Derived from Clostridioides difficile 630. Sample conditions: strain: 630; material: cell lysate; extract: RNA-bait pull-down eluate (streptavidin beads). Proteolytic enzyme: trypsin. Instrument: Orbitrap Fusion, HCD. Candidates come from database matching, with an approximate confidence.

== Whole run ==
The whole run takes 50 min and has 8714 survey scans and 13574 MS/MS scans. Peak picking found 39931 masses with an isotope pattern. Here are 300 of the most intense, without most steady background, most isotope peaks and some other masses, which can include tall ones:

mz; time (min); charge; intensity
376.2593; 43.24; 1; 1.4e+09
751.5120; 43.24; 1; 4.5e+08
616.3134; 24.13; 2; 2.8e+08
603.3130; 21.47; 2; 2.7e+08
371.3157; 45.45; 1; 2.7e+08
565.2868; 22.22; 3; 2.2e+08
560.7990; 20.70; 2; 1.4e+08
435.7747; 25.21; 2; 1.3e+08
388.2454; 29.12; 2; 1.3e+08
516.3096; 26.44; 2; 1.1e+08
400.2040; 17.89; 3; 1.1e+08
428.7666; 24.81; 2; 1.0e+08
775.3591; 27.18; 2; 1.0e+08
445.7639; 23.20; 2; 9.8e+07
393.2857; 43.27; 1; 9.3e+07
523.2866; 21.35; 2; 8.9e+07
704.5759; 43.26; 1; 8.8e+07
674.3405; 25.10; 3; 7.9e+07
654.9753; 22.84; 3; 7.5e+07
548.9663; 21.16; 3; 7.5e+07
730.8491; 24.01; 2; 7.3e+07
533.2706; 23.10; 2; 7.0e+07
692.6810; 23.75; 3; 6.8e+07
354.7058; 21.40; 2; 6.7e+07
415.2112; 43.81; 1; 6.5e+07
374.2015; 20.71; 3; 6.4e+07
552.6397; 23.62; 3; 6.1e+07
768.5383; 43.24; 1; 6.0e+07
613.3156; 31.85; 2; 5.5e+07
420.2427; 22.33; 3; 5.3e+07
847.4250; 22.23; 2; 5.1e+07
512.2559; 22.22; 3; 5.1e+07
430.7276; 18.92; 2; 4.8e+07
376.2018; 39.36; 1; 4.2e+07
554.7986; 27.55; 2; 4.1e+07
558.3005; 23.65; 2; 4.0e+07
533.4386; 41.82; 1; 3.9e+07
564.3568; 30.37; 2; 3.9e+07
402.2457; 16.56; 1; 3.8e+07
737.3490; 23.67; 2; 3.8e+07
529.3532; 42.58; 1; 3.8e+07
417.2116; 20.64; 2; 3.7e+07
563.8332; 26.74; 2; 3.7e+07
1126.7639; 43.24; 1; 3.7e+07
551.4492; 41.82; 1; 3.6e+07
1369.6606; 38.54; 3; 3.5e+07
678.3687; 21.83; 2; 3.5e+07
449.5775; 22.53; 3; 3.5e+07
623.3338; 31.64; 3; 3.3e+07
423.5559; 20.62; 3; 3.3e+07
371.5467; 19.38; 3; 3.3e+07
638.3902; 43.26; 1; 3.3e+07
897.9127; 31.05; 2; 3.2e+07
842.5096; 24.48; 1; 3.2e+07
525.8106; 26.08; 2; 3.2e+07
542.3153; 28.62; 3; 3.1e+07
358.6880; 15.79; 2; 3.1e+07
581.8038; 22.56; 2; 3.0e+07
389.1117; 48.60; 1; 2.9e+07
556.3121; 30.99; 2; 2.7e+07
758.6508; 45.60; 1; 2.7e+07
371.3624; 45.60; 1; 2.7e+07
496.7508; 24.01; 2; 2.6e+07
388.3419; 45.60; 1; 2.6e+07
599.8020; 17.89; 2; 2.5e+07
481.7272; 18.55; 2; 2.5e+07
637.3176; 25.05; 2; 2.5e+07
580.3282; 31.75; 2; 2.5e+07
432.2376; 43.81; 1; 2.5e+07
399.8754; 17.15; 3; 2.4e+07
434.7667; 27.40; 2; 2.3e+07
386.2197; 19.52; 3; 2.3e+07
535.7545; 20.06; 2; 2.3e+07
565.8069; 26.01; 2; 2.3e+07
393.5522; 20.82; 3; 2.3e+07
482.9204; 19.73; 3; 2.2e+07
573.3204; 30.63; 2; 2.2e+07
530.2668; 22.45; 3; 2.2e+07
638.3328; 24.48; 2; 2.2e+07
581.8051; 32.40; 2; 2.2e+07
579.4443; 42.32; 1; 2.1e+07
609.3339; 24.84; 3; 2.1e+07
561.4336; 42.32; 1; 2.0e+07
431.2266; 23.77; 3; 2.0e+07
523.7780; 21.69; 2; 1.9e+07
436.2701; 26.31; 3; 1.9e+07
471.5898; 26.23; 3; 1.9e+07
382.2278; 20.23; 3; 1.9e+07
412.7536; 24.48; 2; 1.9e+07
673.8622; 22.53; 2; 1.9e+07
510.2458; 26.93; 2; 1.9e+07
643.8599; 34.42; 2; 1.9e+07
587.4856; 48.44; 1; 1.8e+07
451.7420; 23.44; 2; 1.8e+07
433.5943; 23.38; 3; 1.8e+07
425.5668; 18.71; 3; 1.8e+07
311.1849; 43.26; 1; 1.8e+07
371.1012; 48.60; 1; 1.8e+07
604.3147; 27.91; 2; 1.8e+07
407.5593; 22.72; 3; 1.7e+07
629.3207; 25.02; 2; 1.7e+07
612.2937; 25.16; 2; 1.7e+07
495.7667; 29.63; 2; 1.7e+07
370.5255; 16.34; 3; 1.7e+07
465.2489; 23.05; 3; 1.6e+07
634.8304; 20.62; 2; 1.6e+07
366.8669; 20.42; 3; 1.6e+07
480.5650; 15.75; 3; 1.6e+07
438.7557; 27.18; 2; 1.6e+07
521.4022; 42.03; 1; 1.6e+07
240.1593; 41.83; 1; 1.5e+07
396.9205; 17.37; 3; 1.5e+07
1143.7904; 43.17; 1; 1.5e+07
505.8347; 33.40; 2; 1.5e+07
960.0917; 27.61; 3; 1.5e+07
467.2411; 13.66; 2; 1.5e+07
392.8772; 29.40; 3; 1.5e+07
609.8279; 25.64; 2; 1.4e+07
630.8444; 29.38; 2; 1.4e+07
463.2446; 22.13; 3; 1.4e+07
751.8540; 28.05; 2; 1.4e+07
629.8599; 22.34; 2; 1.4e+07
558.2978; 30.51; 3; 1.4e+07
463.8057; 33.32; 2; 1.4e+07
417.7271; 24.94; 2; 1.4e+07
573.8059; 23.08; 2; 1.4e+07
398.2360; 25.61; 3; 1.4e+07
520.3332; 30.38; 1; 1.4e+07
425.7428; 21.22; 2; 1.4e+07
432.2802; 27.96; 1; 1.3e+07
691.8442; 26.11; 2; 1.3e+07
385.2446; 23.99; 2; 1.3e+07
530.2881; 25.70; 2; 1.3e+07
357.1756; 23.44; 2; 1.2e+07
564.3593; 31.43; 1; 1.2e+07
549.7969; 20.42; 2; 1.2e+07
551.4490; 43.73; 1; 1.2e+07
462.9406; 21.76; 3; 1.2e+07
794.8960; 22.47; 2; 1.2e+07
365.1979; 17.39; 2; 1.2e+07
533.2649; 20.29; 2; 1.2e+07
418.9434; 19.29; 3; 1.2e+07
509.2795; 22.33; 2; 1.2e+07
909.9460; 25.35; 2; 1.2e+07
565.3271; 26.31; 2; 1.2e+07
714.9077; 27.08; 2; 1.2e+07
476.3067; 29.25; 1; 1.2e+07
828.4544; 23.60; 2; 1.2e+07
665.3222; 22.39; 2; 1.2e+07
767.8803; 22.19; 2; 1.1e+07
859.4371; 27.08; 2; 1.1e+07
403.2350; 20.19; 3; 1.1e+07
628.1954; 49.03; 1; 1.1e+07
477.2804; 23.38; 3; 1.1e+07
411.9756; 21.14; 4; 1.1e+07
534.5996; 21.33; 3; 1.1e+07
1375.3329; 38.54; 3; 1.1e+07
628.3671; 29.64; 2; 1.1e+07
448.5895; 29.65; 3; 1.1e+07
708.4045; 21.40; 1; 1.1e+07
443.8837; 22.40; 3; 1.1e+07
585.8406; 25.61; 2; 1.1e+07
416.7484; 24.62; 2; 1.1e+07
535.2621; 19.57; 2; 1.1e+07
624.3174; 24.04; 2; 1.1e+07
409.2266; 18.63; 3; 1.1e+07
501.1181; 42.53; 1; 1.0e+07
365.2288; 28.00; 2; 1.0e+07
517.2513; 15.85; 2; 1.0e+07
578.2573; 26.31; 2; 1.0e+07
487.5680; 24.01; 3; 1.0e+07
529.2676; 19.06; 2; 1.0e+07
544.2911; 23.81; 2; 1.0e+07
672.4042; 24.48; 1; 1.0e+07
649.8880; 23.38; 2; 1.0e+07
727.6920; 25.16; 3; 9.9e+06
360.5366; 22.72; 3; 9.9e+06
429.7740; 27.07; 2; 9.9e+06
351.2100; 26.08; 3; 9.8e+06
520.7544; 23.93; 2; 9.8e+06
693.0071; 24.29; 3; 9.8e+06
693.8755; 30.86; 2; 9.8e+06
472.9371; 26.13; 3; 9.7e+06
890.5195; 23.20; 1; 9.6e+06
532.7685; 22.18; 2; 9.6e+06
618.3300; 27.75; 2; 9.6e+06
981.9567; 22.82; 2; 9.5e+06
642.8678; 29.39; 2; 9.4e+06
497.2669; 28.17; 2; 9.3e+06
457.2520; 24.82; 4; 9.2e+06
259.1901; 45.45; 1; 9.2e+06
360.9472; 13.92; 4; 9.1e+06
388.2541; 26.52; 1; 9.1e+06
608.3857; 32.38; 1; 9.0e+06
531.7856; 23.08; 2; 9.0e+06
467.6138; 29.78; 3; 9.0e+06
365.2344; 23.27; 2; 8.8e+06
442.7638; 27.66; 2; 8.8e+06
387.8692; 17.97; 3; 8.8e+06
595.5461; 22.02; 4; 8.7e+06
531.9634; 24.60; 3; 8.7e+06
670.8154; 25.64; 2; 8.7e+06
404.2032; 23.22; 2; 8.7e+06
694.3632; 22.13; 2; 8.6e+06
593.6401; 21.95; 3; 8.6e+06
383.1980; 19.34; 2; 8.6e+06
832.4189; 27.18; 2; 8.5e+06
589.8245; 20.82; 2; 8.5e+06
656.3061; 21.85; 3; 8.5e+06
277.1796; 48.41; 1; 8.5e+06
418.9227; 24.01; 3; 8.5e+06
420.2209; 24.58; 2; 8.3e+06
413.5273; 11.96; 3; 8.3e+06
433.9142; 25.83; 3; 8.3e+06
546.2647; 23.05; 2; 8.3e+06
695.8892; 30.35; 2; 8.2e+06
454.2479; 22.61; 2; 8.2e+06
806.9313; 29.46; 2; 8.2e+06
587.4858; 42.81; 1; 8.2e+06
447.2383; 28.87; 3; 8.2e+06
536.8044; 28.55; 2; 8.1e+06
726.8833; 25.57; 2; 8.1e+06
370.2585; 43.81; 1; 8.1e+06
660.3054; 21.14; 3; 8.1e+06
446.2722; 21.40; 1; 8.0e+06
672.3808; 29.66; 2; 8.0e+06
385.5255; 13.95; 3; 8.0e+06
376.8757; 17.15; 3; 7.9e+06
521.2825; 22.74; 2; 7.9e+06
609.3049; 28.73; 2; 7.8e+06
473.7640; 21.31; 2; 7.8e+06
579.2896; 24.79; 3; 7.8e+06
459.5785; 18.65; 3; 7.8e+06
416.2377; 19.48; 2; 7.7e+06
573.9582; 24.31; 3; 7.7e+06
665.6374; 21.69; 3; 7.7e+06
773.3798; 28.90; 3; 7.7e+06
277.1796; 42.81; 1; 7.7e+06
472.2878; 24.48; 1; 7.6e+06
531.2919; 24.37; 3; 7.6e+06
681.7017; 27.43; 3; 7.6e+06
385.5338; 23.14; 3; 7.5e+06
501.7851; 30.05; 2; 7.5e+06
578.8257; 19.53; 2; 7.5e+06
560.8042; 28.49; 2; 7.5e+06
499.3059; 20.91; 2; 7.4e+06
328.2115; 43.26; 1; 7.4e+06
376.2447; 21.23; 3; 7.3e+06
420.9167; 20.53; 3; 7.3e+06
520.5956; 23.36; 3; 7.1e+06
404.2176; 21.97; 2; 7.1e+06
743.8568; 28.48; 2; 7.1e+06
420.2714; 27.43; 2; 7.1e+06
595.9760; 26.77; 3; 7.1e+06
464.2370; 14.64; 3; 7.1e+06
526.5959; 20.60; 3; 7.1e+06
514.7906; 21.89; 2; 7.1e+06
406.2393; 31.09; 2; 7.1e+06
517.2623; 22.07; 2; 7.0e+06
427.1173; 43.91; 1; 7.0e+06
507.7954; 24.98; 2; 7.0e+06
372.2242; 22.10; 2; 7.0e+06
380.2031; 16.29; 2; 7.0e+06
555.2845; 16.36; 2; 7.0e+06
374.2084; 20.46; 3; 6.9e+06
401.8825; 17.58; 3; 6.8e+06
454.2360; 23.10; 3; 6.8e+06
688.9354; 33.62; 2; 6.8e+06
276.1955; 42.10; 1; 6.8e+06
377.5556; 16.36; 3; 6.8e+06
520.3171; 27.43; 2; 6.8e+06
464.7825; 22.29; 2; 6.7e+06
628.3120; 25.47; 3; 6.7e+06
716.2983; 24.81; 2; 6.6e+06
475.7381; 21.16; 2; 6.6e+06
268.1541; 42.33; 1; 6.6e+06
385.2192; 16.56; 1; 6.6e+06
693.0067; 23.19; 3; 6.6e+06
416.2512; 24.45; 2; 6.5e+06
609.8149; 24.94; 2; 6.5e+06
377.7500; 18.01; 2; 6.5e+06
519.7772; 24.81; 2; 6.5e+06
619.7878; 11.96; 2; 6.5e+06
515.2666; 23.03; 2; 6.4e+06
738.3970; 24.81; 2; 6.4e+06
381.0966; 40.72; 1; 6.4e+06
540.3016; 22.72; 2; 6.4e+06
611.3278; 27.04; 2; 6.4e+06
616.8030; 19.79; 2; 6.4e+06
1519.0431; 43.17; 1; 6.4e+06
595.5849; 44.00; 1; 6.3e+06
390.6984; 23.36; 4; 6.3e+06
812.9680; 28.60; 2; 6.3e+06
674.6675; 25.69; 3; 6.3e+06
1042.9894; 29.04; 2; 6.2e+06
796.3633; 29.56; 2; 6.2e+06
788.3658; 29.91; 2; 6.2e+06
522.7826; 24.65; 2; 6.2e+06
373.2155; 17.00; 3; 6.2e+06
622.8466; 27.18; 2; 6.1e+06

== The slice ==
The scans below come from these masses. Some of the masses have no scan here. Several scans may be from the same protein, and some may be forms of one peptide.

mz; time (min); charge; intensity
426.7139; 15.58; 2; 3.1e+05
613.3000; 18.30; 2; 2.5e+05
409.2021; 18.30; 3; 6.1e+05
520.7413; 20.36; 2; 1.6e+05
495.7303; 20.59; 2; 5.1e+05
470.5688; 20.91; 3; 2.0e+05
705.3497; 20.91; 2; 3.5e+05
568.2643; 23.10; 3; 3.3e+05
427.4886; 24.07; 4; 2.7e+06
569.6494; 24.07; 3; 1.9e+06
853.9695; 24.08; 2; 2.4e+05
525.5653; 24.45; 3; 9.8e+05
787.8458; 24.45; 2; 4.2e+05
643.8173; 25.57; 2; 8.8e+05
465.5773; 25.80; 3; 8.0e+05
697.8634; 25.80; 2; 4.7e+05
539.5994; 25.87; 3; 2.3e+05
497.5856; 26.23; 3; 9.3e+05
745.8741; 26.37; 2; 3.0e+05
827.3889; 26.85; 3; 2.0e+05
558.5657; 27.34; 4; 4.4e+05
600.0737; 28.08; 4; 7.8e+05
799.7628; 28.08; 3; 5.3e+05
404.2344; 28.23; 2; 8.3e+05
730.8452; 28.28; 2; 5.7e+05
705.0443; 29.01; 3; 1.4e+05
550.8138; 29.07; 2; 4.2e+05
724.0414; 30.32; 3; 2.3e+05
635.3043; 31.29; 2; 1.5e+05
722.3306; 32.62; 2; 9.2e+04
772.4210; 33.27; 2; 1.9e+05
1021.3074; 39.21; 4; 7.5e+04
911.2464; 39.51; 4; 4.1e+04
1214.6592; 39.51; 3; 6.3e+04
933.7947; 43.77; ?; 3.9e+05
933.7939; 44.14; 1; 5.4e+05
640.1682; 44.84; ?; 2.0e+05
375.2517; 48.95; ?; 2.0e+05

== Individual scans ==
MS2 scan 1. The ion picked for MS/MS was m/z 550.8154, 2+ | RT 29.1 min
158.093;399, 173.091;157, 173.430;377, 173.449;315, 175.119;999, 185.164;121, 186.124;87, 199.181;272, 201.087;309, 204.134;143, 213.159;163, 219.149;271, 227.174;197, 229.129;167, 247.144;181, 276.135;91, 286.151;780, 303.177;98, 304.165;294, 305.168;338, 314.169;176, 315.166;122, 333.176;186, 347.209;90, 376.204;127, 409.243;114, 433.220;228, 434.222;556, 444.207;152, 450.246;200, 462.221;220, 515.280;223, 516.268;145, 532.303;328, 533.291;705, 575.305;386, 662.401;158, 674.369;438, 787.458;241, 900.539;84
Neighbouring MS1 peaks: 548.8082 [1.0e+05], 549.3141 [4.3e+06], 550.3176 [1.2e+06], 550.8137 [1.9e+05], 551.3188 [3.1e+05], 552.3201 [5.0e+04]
Explained peaks: 173.09 a2; 186.12 y2-H2O; 201.09 b2; 204.13 y2; 314.17 b3; 315.17 y3-H2O; 333.18 y3; 409.24 b4-H2O; 444.21 y4-H2O; 462.22 y4; 575.31 y5; 674.37 y6; 787.46 y7; 900.54 y8
Proposed peptide: EALLVIEEGK - 99%
Source protein: Adenosine deaminase (add, Q186V5)

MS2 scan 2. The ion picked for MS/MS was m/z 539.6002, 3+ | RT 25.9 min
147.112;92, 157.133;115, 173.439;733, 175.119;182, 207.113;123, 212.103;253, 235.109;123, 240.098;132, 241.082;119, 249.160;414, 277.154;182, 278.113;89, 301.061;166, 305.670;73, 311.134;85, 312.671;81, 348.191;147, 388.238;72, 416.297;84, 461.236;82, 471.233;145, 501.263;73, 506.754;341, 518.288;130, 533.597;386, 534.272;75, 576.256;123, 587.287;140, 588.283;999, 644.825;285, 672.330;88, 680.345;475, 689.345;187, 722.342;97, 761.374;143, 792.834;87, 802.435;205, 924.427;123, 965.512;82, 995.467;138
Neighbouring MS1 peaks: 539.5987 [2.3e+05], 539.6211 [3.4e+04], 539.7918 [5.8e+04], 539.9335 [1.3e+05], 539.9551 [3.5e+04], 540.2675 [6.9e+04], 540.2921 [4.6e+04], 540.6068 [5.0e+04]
Explained peaks: 175.12 y1; 207.11 internal YA-CO; 235.11 internal YA; 240.10 b2-H2O; 241.08 b2-NH3; 249.16 internal IY-CO; 277.15 internal IY; 278.11 internal YN; 311.13 b3-H2O; 348.19 internal AIY; 388.24 y3; 471.23 y7(2+); 506.75 y8(2+); 533.60 precursor-H2O(3+); 587.29 b5-H2O; 588.28 y9(2+); 644.83 y10(2+); 680.35 y11(2+); 761.37 y6-NH3; 924.43 y7-NH3; 995.47 y8-NH3
Proposed peptide: QEAIYAYNFEGRR - 99%
Source protein: UTP--glucose-1-phosphate uridylyltransferase (gtaB, Q183E9)

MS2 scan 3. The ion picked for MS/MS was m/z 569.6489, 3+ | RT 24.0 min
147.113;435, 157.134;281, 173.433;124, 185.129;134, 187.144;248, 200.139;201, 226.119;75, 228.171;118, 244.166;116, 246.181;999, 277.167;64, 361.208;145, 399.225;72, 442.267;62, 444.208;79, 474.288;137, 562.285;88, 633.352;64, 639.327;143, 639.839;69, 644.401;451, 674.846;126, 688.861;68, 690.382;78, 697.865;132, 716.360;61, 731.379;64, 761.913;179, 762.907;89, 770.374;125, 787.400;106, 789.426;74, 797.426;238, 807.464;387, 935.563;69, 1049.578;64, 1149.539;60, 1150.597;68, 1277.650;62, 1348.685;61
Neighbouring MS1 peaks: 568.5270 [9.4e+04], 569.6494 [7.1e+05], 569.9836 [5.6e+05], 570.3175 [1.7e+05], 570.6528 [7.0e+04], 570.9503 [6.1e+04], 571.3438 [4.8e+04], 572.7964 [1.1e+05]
Explained peaks: 147.11 y1; 157.13 a2; 185.13 b2; 200.14 internal AK; 228.17 y2-H2O; 246.18 y2; 361.21 y3; 399.23 internal GILD; 442.27 b4; 444.21 internal AKED; 474.29 y4; 633.35 y11(2+); 644.40 y6; 688.86 y12-H2O(2+); 697.87 y12(2+); 731.38 b13(2+); 761.91 y13(2+); 797.43 y14(2+); 807.46 y7; 935.56 y8; 1049.58 y9
Proposed peptide: IAKEDTNKYGILDVK - 99%
Source protein: UTP--glucose-1-phosphate uridylyltransferase (gtaB, Q183E9)

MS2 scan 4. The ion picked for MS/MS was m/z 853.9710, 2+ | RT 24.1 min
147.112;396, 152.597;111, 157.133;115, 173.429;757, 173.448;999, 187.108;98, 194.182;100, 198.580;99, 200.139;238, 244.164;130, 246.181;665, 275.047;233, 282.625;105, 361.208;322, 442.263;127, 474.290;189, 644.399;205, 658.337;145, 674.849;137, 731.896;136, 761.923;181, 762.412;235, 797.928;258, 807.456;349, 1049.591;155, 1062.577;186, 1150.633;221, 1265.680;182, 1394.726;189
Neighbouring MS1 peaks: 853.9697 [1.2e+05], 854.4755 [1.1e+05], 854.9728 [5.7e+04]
Same neutral mass as scan 3, in a different charge state and at about the same time. Recurring here: that scan's y1, y2, y3, y4, y6, y7, y9 and y13(2+).
Explained peaks: 147.11 y1; 157.13 a2; 200.14 internal AK; 246.18 y2; 361.21 y3; 442.26 b4; 474.29 y4; 644.40 y6; 658.34 b6; 761.92 y13(2+); 807.46 y7; 1049.59 y9; 1150.63 y10; 1265.68 y11; 1394.73 y12
Proposed peptide: IAKEDTNKYGILDVK - 99%
Source protein: UTP--glucose-1-phosphate uridylyltransferase (gtaB, Q183E9)

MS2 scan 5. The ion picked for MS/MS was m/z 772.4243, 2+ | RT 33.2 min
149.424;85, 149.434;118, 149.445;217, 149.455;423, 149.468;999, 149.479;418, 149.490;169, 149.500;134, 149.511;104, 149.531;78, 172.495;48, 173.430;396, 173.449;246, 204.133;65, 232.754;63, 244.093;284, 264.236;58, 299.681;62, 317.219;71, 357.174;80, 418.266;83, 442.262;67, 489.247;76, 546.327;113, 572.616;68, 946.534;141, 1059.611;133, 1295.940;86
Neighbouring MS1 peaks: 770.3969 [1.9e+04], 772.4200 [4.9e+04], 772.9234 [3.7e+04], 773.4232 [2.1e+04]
Explained peaks: 204.13 y2; 244.09 b3; 317.22 y3; 357.17 b4; 418.27 y4; 546.33 y5; 946.53 y9; 1059.61 y10
Proposed peptide: GGEIQLTDALQTLGK - 90%
Source protein: UTP--glucose-1-phosphate uridylyltransferase (gtaB, Q183E9)

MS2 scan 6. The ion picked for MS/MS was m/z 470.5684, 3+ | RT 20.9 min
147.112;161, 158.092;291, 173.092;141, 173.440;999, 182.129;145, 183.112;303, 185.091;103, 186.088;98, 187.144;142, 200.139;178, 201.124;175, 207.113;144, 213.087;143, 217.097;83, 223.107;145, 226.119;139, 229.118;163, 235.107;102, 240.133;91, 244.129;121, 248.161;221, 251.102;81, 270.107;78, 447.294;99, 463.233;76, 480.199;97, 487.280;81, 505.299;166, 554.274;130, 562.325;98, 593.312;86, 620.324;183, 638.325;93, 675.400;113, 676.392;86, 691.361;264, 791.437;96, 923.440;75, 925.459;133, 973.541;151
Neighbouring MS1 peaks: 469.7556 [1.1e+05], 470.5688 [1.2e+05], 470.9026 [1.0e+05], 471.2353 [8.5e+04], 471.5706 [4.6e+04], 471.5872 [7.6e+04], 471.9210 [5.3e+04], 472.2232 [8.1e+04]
Explained peaks: 147.11 y1; 158.09 a2; 186.09 b2; 248.16 y2; 463.23 y8(2+); 487.28 y4-H2O; 505.30 y4; 554.27 y10-H2O(2+); 620.32 y5; 691.36 y6; 925.46 y8
Proposed peptide: NAVEASFADKETK - 99%
Source protein: Adenosine deaminase (add, Q186V5)

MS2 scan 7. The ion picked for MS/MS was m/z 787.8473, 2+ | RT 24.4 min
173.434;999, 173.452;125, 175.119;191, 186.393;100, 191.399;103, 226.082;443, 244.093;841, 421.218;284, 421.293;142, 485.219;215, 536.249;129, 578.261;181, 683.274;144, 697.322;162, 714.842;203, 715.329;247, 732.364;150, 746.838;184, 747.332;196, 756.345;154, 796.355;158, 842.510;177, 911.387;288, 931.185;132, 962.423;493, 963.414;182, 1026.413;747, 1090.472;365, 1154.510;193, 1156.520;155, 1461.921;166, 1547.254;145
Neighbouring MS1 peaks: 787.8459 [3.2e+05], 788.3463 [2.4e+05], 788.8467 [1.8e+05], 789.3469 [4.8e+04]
Explained peaks: 175.12 y1; 226.08 b2-H2O; 244.09 b2; 421.22 y3-CH4SO; 485.22 y3; 536.25 y4-CH4SO; 697.32 b6-H2O; 715.33 b6; 1090.47 b9; 1154.51 y9-CH4SO
Proposed peptide: ENLKDDLM(ox)DYM(ox)R - 90%
Source protein: UTP--glucose-1-phosphate uridylyltransferase (gtaB, Q183E9)

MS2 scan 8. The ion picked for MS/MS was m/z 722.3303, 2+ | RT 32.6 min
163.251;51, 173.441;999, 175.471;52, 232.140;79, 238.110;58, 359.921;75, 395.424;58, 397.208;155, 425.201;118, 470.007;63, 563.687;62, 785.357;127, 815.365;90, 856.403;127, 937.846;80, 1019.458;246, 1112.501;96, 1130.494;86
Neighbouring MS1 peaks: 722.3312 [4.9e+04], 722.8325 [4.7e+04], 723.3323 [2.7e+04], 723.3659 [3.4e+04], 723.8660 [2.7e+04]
Explained peaks: 232.14 y2; 397.21 a4; 425.20 b4; 785.36 y6; 856.40 y7; 1019.46 y8
Proposed peptide: (pyro)-QEAIYAYNFEGR - 90%
Source protein: UTP--glucose-1-phosphate uridylyltransferase (gtaB, Q183E9)

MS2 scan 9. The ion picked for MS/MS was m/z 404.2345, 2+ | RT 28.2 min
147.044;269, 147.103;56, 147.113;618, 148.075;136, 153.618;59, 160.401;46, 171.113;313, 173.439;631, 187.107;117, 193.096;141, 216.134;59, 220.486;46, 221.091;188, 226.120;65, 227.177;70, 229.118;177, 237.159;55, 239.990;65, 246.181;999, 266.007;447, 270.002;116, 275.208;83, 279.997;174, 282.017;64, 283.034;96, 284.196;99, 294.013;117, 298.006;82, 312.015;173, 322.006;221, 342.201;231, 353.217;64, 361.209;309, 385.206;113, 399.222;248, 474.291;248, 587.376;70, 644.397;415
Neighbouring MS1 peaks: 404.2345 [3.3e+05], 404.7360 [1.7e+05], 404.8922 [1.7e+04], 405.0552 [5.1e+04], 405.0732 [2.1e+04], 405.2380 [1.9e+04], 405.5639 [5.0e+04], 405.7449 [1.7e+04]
Compared with scan 3, this peptide measures about 899.47 Da lighter. Shared peaks include scan 3's y1, y2, y3, y4 and y6.
Explained peaks: 147.11 y1; 193.10 a2; 221.09 b2; 246.18 y2; 284.20 internal GIL; 342.20 internal ILD; 361.21 y3; 399.22 internal GILD; 474.29 y4; 587.38 y5; 644.40 y6
Proposed peptide: YGILDVK - 99%
Source protein: UTP--glucose-1-phosphate uridylyltransferase (gtaB, Q183E9)

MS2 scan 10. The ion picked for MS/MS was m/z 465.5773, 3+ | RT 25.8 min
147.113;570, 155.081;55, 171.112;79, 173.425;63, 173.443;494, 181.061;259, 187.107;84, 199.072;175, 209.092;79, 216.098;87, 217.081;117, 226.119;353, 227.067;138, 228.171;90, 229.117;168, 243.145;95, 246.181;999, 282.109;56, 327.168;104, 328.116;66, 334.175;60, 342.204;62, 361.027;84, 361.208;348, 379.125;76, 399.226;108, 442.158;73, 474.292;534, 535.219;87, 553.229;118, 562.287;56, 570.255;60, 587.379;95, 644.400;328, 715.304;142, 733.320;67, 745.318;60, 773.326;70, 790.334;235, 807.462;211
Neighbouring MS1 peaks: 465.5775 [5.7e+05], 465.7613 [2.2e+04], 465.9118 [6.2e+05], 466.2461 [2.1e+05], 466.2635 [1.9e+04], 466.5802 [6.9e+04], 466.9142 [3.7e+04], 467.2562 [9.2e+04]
Compared with scan 3, the neutral mass is about 312.21 Da lighter. Recurring here: that scan's y1, y2, y3, y4, y6 and y7.
Explained peaks: 147.11 y1; 171.11 internal GI; 216.10 internal TN; 217.08 a2; 227.07 b2-H2O; 228.17 y2-H2O; 229.12 internal LD; 243.15 internal NK; 246.18 y2; 328.12 b3-H2O; 334.18 internal YGI; 342.20 internal ILD; 361.21 y3; 399.23 internal GILD; 442.16 b4-H2O; 474.29 y4; 570.26 b5-H2O; 587.38 y5; 644.40 y6; 733.32 b6-H2O; 790.33 b7-H2O; 807.46 y7
Proposed peptide: EDTNKYGILDVK - 99%
Source protein: UTP--glucose-1-phosphate uridylyltransferase (gtaB, Q183E9)

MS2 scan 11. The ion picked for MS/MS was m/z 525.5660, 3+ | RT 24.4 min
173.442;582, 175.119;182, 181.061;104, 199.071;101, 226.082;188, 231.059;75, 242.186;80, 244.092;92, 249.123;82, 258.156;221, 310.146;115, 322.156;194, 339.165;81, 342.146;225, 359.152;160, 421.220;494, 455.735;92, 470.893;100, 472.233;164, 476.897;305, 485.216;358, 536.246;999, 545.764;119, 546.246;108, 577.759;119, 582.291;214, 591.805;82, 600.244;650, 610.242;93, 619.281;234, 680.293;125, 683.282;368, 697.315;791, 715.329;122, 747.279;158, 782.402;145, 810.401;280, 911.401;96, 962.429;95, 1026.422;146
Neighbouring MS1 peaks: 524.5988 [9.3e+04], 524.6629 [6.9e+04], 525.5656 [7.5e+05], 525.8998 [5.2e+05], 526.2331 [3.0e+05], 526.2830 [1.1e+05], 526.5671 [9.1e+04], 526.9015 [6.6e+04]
The same neutral mass as scan 7, in a different charge state and at about the same time. The peaks in common include scan 7's b2, b6, y1 and y3.
Explained peaks: 175.12 y1; 226.08 b2-H2O; 244.09 b2; 258.16 y2-CH4SO; 322.16 y2; 339.17 b3-H2O; 359.15 internal KDD; 421.22 y3-CH4SO; 485.22 y3; 536.25 y4-CH4SO; 582.29 b5-H2O; 600.24 y4; 683.28 y5-CH4SO; 697.32 b6-H2O; 715.33 b6; 747.28 y5; 810.40 b7-H2O; 1026.42 y8-CH4SO
Proposed peptide: ENLKDDLM(ox)DYM(ox)R - 99%
Source protein: UTP--glucose-1-phosphate uridylyltransferase (gtaB, Q183E9)

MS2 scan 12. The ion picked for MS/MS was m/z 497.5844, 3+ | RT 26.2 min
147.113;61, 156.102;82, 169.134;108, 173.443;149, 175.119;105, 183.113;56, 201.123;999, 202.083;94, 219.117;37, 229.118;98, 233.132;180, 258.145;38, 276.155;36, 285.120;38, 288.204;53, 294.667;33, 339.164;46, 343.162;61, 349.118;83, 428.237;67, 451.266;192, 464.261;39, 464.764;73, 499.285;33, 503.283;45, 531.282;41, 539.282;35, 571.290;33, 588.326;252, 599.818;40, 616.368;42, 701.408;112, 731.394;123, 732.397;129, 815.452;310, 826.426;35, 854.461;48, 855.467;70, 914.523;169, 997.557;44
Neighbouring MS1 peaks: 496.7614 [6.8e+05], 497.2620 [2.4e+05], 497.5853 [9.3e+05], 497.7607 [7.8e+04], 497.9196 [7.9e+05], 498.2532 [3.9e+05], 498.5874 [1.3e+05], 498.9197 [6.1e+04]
Explained peaks: 175.12 y1; 201.12 a2; 202.08 internal SN; 229.12 b2; 288.20 y2; 294.67 y4(2+); 349.12 internal SNM(ox); 451.27 y3; 464.26 internal VNIH; 499.29 y8-CH4SO(2+); 531.28 y8(2+); 588.33 y4; 701.41 y5; 815.45 y6; 914.52 y7; 997.56 y8-CH4SO
Proposed peptide: DISNM(ox)VNIHYIR - 99%
Source protein: UTP--glucose-1-phosphate uridylyltransferase (gtaB, Q183E9)

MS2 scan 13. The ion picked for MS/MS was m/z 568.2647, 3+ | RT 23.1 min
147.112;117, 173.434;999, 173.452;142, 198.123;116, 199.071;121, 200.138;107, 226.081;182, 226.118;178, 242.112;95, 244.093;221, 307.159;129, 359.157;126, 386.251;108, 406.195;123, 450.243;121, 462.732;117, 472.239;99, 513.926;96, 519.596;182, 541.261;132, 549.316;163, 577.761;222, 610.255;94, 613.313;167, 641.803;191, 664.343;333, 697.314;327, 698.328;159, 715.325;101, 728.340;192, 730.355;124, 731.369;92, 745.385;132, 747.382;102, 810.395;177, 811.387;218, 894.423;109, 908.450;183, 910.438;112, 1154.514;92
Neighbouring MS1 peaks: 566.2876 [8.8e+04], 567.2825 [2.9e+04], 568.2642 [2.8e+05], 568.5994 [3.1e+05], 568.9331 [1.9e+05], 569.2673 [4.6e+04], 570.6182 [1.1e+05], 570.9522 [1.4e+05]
Against scan 7, this peptide measures about 128.09 Da heavier. Shared peaks include scan 7's b2 and b6. Shifted by that mass: scan 7's y3 to 613.31 (y4 here).
Explained peaks: 147.11 y1; 226.08 b2-H2O; 244.09 b2; 307.16 y4(2+); 359.16 internal KDD; 386.25 y3-CH4SO; 406.20 b7-NH3(2+); 450.24 y3; 472.24 internal LKDD; 549.32 y4-CH4SO; 613.31 y4; 664.34 y5-CH4SO; 697.31 b6-H2O; 715.33 b6; 728.34 y5; 730.36 y11(2+); 810.40 b7-H2O; 811.39 b7-NH3; 1154.51 y9-CH4SO
Proposed peptide: ENLKDDLM(ox)DYM(ox)RK - 99%
Source protein: UTP--glucose-1-phosphate uridylyltransferase (gtaB, Q183E9)

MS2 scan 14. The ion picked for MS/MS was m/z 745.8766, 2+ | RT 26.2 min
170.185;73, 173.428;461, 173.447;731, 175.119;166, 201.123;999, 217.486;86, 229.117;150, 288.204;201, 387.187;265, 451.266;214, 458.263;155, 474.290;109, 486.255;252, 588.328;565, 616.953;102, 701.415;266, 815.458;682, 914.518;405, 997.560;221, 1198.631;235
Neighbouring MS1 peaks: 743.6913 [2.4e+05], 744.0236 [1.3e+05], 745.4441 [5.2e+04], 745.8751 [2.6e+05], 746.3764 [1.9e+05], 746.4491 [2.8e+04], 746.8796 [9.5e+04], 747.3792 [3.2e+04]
The same neutral mass as scan 12, in a different charge state and at about the same time. Shared peaks include that scan's b2, y1, y2, y3, y4, y5, y6 and y7.
Explained peaks: 175.12 y1; 201.12 a2; 229.12 b2; 288.20 y2; 451.27 y3; 588.33 y4; 701.42 y5; 815.46 y6; 914.52 y7; 997.56 y8-CH4SO; 1198.63 y10-CH4SO
Proposed peptide: DISNM(ox)VNIHYIR - 99%
Source protein: UTP--glucose-1-phosphate uridylyltransferase (gtaB, Q183E9)

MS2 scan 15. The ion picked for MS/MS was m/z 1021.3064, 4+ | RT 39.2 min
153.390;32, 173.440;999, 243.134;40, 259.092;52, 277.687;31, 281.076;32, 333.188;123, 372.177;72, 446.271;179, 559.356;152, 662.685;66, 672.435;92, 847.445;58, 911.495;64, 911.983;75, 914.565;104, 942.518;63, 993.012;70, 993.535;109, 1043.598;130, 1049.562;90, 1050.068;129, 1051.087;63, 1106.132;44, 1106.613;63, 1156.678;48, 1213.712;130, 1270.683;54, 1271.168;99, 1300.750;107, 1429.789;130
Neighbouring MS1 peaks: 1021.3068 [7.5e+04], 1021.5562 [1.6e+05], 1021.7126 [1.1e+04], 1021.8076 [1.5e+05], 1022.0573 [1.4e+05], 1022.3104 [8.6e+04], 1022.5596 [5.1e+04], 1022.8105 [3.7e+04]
Explained peaks: 243.13 internal IE; 259.09 internal EE; 333.19 y3; 372.18 internal IEE; 446.27 y4; 559.36 y5; 672.44 y6; 847.45 b22(3+); 911.50 b16(2+); 914.57 y8; 993.01 b17(2+); 1043.60 y9; 1049.56 b18(2+); 1050.07 b18(2+) iso1; 1156.68 y10; 1213.71 y11; 1270.68 b22(2+); 1300.75 y12; 1429.79 y13
Proposed peptide: SQPKEM(ox)LPIVDKPTLQYIIEEAIESGIEEILIITGR - 90%
Source protein: UTP--glucose-1-phosphate uridylyltransferase (gtaB, Q183E9)

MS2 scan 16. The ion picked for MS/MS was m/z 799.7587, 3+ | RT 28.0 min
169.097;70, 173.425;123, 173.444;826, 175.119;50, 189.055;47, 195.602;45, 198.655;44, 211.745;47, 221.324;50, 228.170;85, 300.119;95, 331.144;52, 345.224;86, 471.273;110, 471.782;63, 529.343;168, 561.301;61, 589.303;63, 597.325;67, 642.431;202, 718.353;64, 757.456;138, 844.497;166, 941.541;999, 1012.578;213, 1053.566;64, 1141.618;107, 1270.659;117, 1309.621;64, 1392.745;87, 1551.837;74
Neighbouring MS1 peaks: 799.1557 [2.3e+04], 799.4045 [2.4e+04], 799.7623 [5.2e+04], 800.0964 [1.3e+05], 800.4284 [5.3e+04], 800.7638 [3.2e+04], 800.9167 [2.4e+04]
Explained peaks: 169.10 internal PA; 175.12 y1; 228.17 b2; 300.12 internal PSD; 345.22 y3; 471.27 y9(2+); 529.34 y5; 589.30 b5; 597.33 internal PSDIAI; 642.43 y6; 718.35 b6; 757.46 y7; 844.50 y8; 941.54 y9; 1012.58 y10; 1141.62 y11; 1270.66 y12; 1392.75 b13-CH4SO; 1551.84 y15
Proposed peptide: VKDM(ox)VEKPAIEEAPSDIAILGR - 99%
Source protein: UTP--glucose-1-phosphate uridylyltransferase (gtaB, Q183E9)

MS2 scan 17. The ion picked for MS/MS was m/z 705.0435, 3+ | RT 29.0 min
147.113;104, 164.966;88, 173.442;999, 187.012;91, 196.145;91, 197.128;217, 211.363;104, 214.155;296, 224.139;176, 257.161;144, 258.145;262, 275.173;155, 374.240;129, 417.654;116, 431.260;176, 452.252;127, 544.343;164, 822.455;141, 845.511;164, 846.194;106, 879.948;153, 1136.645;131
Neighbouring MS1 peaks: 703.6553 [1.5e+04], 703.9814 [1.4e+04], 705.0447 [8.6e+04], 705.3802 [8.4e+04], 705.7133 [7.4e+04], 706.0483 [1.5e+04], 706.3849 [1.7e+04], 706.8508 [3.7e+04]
Explained peaks: 147.11 y1; 214.16 a2; 224.14 b2-H2O; 257.16 y2-H2O; 258.15 y2-NH3; 275.17 y2; 374.24 y3; 431.26 y4; 452.25 b4-H2O; 544.34 y5; 845.51 y8; 879.95 y15(2+)
Proposed peptide: QLIDTYNEYKTTVLGVQK - 90%
Source protein: UTP--glucose-1-phosphate uridylyltransferase (gtaB, Q183E9)

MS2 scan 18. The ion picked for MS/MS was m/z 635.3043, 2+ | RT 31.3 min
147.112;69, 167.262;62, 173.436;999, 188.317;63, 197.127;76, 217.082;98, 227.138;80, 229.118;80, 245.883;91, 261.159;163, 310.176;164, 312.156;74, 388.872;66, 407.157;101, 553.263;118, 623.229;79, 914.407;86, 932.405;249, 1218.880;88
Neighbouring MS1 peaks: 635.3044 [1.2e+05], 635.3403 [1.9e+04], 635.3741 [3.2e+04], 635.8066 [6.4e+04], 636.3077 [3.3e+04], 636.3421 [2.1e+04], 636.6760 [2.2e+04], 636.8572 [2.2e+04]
Explained peaks: 147.11 y1; 197.13 a2; 310.18 y2; 407.16 internal YNE; 553.26 y4; 932.41 y7
Proposed peptide: (pyro)-QLIDTYNEYK - 90%
Source protein: UTP--glucose-1-phosphate uridylyltransferase (gtaB, Q183E9)

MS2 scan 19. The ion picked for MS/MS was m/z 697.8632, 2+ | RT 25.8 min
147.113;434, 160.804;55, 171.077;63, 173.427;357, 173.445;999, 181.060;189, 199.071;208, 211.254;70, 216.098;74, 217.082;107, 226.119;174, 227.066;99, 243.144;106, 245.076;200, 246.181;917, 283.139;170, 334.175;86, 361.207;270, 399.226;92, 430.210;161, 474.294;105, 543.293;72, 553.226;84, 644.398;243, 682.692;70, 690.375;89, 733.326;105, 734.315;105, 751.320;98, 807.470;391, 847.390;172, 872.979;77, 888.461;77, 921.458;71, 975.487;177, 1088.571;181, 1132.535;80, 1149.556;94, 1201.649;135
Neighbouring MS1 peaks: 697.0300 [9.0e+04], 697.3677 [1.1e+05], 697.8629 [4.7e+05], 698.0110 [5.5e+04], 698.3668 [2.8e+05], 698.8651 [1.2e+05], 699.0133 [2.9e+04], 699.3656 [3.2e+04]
Same neutral mass as scan 10, in a different charge state and at about the same time. Shared peaks include that scan's y1, y2, y3, y4 and y6.
Explained peaks: 147.11 y1; 216.10 internal TN; 217.08 a2; 227.07 b2-H2O; 243.14 internal NK; 245.08 b2; 246.18 y2; 334.18 internal YGI; 361.21 y3; 399.23 internal GILD; 474.29 y4; 644.40 y6; 751.32 b6
Proposed peptide: EDTNKYGILDVK - 99%
Source protein: UTP--glucose-1-phosphate uridylyltransferase (gtaB, Q183E9)

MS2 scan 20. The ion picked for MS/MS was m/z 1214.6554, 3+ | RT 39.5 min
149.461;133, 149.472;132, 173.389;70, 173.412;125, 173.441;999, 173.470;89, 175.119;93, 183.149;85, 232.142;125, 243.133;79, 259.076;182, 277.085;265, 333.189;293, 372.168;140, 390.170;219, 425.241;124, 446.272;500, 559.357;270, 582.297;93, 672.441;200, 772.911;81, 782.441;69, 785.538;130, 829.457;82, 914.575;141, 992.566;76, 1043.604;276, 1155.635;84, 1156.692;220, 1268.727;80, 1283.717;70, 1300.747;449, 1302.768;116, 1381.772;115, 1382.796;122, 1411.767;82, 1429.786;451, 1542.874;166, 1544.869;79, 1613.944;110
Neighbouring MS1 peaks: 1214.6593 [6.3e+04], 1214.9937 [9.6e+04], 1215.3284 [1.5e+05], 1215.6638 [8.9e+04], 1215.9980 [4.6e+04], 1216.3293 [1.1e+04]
Relative to scan 15, the neutral mass is about 440.25 Da lighter. Recurring here: scan 15's y4, y5, y6, y8, y9, y10, y12 and y13.
Explained peaks: 175.12 y1; 232.14 y2; 243.13 internal IE; 259.08 b2-H2O; 277.09 b2; 333.19 y3; 390.17 b3; 425.24 internal PIVD; 446.27 y4; 559.36 y5; 582.30 b5-H2O; 672.44 y6; 772.91 b13(2+); 829.46 b14(2+); 914.58 y8; 1043.60 y9; 1156.69 y10; 1283.72 y12-NH3; 1300.75 y12; 1411.77 y13-H2O; 1429.79 y13; 1542.87 y14
Proposed peptide: EM(ox)LPIVDKPTLQYIIEEAIESGIEEILIITGR - 99%
Source protein: UTP--glucose-1-phosphate uridylyltransferase (gtaB, Q183E9)

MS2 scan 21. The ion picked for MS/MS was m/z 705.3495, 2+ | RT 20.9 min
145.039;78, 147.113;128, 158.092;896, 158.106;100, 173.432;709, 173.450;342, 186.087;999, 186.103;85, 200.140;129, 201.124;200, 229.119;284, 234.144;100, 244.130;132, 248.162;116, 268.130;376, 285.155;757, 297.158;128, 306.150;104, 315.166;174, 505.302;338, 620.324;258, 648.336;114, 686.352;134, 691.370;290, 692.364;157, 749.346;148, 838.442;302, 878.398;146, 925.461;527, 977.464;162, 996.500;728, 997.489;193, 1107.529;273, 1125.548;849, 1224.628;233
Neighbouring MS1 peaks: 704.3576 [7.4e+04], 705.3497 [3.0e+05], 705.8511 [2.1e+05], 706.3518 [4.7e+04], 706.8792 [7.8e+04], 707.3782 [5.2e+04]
Same neutral mass as scan 6, at another charge and at about the same time. Shared peaks include scan 6's b2, y1, y2, y4, y5, y6 and y8.
Explained peaks: 147.11 y1; 158.09 a2; 186.09 b2; 201.12 internal VE-CO; 229.12 internal VE; 244.13 internal DK; 248.16 y2; 268.13 b3-NH3; 285.16 b3; 315.17 internal ADK; 505.30 y4; 620.32 y5; 648.34 y12(2+); 691.37 y6; 838.44 y7; 925.46 y8; 996.50 y9; 1107.53 y10-H2O; 1125.55 y10; 1224.63 y11
Proposed peptide: NAVEASFADKETK - 99%
Source protein: Adenosine deaminase (add, Q186V5)

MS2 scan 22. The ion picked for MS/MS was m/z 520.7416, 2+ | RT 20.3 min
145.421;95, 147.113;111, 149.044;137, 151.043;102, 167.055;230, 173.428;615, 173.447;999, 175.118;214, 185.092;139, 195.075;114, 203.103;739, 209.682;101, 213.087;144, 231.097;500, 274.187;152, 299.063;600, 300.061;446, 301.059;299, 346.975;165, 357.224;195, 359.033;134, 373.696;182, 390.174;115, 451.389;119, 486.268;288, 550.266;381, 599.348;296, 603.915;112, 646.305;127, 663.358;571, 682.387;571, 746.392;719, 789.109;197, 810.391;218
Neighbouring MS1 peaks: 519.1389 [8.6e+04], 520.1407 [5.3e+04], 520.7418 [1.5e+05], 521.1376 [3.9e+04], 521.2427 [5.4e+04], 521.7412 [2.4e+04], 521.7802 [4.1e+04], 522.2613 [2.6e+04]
Explained peaks: 175.12 y1; 203.10 a2; 213.09 b2-H2O; 231.10 b2; 274.19 y2; 357.22 y3-CH4SO; 486.27 y4-CH4SO; 550.27 y4; 599.35 y5-CH4SO; 663.36 y5; 810.39 y6
Proposed peptide: TEM(ox)LEM(ox)VR - 99%
Source protein: UTP--glucose-1-phosphate uridylyltransferase (gtaB, Q183E9)

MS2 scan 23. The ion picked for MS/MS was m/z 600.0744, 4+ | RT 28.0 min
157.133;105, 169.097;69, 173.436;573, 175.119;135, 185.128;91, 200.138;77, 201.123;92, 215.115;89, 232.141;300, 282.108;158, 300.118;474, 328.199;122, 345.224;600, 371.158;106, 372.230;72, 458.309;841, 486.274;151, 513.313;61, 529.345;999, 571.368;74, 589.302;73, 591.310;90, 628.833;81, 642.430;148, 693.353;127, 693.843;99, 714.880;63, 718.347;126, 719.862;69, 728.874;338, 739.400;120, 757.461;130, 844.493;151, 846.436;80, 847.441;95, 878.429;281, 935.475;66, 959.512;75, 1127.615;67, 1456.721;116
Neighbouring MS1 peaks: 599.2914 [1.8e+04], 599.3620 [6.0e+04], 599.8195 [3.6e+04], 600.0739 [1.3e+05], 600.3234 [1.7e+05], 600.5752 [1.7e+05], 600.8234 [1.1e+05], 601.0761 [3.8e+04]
The same neutral mass as scan 16, in a different charge state and at about the same time. Shared peaks include that scan's b5, b6, y1, y3, y5, y6, y7 and y8.
Explained peaks: 157.13 internal AI-CO; 169.10 internal PA; 175.12 y1; 185.13 internal AI; 215.12 y2-NH3; 232.14 y2; 282.11 internal PSD-H2O; 300.12 internal PSD; 328.20 y3-NH3; 345.22 y3; 371.16 internal APSD; 458.31 y4; 529.35 y5; 589.30 b5; 628.83 b11(2+); 642.43 y6; 693.35 b12(2+); 718.35 b6; 719.86 b13-H2O(2+); 728.87 b13(2+); 757.46 y7; 844.49 y8; 846.44 b7; 878.43 b16(2+); 1127.62 b10
Proposed peptide: VKDM(ox)VEKPAIEEAPSDIAILGR - 99%
Source protein: UTP--glucose-1-phosphate uridylyltransferase (gtaB, Q183E9)

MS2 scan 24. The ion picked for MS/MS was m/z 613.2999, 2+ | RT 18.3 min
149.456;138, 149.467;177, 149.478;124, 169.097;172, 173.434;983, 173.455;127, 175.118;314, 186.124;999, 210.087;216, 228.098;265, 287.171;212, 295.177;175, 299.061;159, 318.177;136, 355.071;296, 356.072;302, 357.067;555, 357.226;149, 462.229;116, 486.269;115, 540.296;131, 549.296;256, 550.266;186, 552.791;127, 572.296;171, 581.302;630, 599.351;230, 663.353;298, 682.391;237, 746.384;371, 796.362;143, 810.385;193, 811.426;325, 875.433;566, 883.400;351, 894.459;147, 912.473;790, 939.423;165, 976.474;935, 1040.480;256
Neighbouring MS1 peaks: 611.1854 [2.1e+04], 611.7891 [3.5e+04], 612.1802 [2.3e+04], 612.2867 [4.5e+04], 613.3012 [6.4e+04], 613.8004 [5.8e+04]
Against scan 22, this peptide measures about 185.12 Da heavier. Recurring here: scan 22's y1, y4, y5 and y6.
Explained peaks: 169.10 b2-NH3; 175.12 y1; 186.12 b2; 287.17 b3; 357.23 y3-CH4SO; 486.27 y4-CH4SO; 550.27 y4; 581.30 precursor-CH4SO(2+); 599.35 y5-CH4SO; 663.35 y5; 746.38 y6-CH4SO; 810.39 y6; 875.43 y7-CH4SO; 939.42 y7; 976.47 y8-CH4SO; 1040.48 y8
Proposed peptide: GKTEM(ox)LEM(ox)VR - 99%
Source protein: UTP--glucose-1-phosphate uridylyltransferase (gtaB, Q183E9)

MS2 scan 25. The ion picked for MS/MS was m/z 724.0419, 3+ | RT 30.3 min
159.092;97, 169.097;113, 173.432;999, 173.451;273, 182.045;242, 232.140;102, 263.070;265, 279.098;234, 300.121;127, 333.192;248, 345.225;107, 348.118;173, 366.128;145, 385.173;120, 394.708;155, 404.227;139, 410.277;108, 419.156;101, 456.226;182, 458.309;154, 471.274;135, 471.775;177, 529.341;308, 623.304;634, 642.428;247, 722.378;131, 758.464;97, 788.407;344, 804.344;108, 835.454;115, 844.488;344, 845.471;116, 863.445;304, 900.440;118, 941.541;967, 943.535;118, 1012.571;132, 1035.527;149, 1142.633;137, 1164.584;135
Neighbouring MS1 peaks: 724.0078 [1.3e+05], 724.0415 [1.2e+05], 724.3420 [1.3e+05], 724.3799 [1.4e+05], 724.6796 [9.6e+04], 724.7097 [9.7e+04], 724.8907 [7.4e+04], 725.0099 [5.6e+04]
Relative to scan 16, this peptide measures about 227.15 Da lighter. Shared peaks include scan 16's y3, y5, y6, y8, y9, y9(2+) and y10.
Explained peaks: 232.14 y2; 263.07 b2; 300.12 internal PSD; 345.23 y3; 385.17 internal EAPS; 410.28 internal KPAI; 458.31 y4; 471.27 y9(2+); 529.34 y5; 642.43 y6; 844.49 y8; 900.44 b8; 941.54 y9; 1012.57 y10
Proposed peptide: DM(ox)VEKPAIEEAPSDIAILGR - 99%
Source protein: UTP--glucose-1-phosphate uridylyltransferase (gtaB, Q183E9)

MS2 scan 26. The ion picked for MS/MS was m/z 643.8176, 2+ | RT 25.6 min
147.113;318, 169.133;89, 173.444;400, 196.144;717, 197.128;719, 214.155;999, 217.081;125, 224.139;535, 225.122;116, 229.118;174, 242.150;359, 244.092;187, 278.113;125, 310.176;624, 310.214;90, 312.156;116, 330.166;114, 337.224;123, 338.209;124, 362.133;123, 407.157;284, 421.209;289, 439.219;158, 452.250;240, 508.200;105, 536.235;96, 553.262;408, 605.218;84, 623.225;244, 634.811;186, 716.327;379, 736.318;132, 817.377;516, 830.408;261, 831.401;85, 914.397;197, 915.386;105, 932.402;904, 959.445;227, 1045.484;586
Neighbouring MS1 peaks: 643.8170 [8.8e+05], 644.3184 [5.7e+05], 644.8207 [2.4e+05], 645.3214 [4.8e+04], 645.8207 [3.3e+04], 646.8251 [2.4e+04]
Relative to scan 18, the neutral mass is about 17.03 Da heavier. Shared peaks include scan 18's y1, y2, y4 and y7.
Explained peaks: 147.11 y1; 214.16 a2; 217.08 internal DT; 224.14 b2-H2O; 225.12 b2-NH3; 229.12 internal ID; 242.15 b2; 244.09 internal NE; 278.11 internal YN; 310.18 y2; 312.16 internal IDT-H2O; 330.17 internal IDT; 337.22 b3-H2O; 338.21 b3-NH3; 407.16 internal YNE; 421.21 y3-H2O; 439.22 y3; 452.25 b4-H2O; 508.20 internal TYNE; 536.24 y4-NH3; 553.26 y4; 634.81 precursor-H2O(2+); 716.33 y5; 817.38 y6; 830.41 b7-H2O; 914.40 y7-H2O; 932.40 y7; 959.45 b8-H2O; 1045.48 y8
Proposed peptide: QLIDTYNEYK - 99%
Source protein: UTP--glucose-1-phosphate uridylyltransferase (gtaB, Q183E9)

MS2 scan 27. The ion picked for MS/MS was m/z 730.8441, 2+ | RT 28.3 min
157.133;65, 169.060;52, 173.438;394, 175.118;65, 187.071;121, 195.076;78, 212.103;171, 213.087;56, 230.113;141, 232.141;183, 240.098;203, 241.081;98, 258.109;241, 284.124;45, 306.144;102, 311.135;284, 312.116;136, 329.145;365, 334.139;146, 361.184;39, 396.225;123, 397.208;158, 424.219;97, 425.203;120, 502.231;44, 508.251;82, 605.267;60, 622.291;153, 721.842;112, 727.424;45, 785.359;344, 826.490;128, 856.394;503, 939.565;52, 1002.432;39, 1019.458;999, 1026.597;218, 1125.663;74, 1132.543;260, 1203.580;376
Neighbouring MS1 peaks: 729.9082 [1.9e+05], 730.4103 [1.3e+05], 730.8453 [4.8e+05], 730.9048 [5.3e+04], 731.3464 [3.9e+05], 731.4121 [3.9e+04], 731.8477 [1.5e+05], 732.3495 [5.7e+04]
Compared with scan 8, the neutral mass is about 17.03 Da heavier. Shared peaks include scan 8's y2, y6, y7 and y8.
Explained peaks: 169.06 internal EG-H2O; 175.12 y1; 187.07 internal EG; 230.11 a2; 232.14 y2; 240.10 b2-H2O; 241.08 b2-NH3; 258.11 b2; 311.14 b3-H2O; 312.12 b3-NH3; 329.15 b3; 334.14 internal FEG; 361.18 y3; 424.22 b4-H2O; 425.20 b4-NH3; 508.25 y4; 605.27 y5-NH3; 622.29 y5; 721.84 precursor-H2O(2+); 785.36 y6; 856.39 y7; 1002.43 y8-NH3; 1019.46 y8; 1132.54 y9; 1203.58 y10
Proposed peptide: QEAIYAYNFEGR - 99%
Source protein: UTP--glucose-1-phosphate uridylyltransferase (gtaB, Q183E9)

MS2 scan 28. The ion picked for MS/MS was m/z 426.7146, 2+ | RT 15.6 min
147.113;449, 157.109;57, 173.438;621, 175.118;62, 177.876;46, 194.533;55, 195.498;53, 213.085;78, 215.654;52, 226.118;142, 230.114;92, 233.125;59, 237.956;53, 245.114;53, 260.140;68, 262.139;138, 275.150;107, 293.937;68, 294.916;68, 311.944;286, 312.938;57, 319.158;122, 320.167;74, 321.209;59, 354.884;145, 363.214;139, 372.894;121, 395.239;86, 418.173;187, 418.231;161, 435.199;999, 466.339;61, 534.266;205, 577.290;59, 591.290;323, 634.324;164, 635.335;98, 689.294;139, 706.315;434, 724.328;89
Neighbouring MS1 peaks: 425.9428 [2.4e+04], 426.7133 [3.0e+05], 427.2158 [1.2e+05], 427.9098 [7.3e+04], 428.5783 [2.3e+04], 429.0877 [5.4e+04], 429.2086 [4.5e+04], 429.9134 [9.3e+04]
Explained peaks: 147.11 y1; 245.11 y2-NH3; 262.14 y2; 319.16 y3; 320.17 b2; 418.17 b3-NH3; 418.23 y4; 435.20 b3; 534.27 b4; 591.29 b5; 689.29 b6-NH3; 706.32 b6
Proposed peptide: RYDVGDK - 98%
Source protein: UTP--glucose-1-phosphate uridylyltransferase (gtaB, Q183E9)

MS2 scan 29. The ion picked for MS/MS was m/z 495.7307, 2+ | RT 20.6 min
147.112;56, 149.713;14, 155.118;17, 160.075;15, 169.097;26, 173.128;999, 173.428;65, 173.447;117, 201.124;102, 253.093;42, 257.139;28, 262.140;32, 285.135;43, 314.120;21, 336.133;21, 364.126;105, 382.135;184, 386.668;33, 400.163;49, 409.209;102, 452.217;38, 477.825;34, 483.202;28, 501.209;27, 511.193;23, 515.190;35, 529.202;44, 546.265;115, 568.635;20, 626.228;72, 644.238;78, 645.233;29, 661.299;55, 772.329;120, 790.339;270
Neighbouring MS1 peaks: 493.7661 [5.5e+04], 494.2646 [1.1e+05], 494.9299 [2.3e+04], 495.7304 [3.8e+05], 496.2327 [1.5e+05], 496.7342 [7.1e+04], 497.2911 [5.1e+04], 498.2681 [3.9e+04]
Explained peaks: 147.11 y1; 173.13 a2; 201.12 b2; 253.09 internal DH; 257.14 internal HF-CO; 262.14 y2; 285.14 internal HF; 364.13 internal EDH-H2O; 382.14 internal EDH; 386.67 y6-H2O(2+); 400.16 internal DHF; 409.21 y3; 452.22 y7(2+); 515.19 internal DHFD; 529.20 internal EDHF; 546.27 y4; 661.30 y5; 772.33 y6-H2O; 790.34 y6
Proposed peptide: SIEDHFDK - 99%
Source protein: UTP--glucose-1-phosphate uridylyltransferase (gtaB, Q183E9)

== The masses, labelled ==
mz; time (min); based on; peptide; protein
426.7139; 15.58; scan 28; RYDVGDK; gtaB
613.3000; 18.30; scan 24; GKTEM(ox)LEM(ox)VR; gtaB
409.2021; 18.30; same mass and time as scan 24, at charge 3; GKTEM(ox)LEM(ox)VR; gtaB
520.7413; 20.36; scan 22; TEM(ox)LEM(ox)VR; gtaB
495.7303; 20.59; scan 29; SIEDHFDK; gtaB
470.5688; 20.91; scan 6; NAVEASFADKETK; add
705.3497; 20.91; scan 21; NAVEASFADKETK; add
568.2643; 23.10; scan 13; ENLKDDLM(ox)DYM(ox)RK; gtaB
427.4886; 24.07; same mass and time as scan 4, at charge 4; IAKEDTNKYGILDVK; gtaB
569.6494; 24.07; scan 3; IAKEDTNKYGILDVK; gtaB
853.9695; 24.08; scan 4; IAKEDTNKYGILDVK; gtaB
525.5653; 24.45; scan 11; ENLKDDLM(ox)DYM(ox)R; gtaB
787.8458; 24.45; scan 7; ENLKDDLM(ox)DYM(ox)R; gtaB
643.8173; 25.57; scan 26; QLIDTYNEYK; gtaB
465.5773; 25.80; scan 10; EDTNKYGILDVK; gtaB
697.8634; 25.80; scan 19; EDTNKYGILDVK; gtaB
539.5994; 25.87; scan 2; QEAIYAYNFEGRR; gtaB
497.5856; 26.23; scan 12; DISNM(ox)VNIHYIR; gtaB
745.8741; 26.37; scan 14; DISNM(ox)VNIHYIR; gtaB
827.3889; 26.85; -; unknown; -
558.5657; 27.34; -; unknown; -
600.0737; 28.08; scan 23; VKDM(ox)VEKPAIEEAPSDIAILGR; gtaB
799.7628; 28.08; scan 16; VKDM(ox)VEKPAIEEAPSDIAILGR; gtaB
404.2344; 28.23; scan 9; YGILDVK; gtaB
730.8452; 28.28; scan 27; QEAIYAYNFEGR; gtaB
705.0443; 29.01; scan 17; QLIDTYNEYKTTVLGVQK; gtaB
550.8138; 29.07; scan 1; EALLVIEEGK; add
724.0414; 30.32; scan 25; DM(ox)VEKPAIEEAPSDIAILGR; gtaB
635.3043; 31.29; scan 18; (pyro)-QLIDTYNEYK; gtaB
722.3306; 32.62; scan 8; (pyro)-QEAIYAYNFEGR; gtaB
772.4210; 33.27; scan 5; GGEIQLTDALQTLGK; gtaB
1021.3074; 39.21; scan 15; SQPKEM(ox)LPIVDKPTLQYIIEEAIESGIEEILIITGR; gtaB
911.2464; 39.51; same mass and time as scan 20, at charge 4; EM(ox)LPIVDKPTLQYIIEEAIESGIEEILIITGR; gtaB
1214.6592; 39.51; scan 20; EM(ox)LPIVDKPTLQYIIEEAIESGIEEILIITGR; gtaB
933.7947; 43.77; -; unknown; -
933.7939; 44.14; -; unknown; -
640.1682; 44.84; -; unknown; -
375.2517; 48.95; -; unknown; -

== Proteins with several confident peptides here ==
- Scans 1, 6 and 21: 2 peptides of Adenosine deaminase (add, Q186V5). These scans cover residues 146-155 and 310-322 of its 329 residues.
- Scans 2, 3, 4, 5, 7, 8, 9, 10, 11, 12, 13, 14, 15, 16, 17, 18, 19, 20, 22, 23, 24, 25, 26, 27, 28 and 29: 19 peptides of UTP--glucose-1-phosphate uridylyltransferase (gtaB, Q183E9). These scans cover residues 25-60, 64-71, 83-104, 145-177, 186-207, 226-259 and 274-286 of its 291 residues.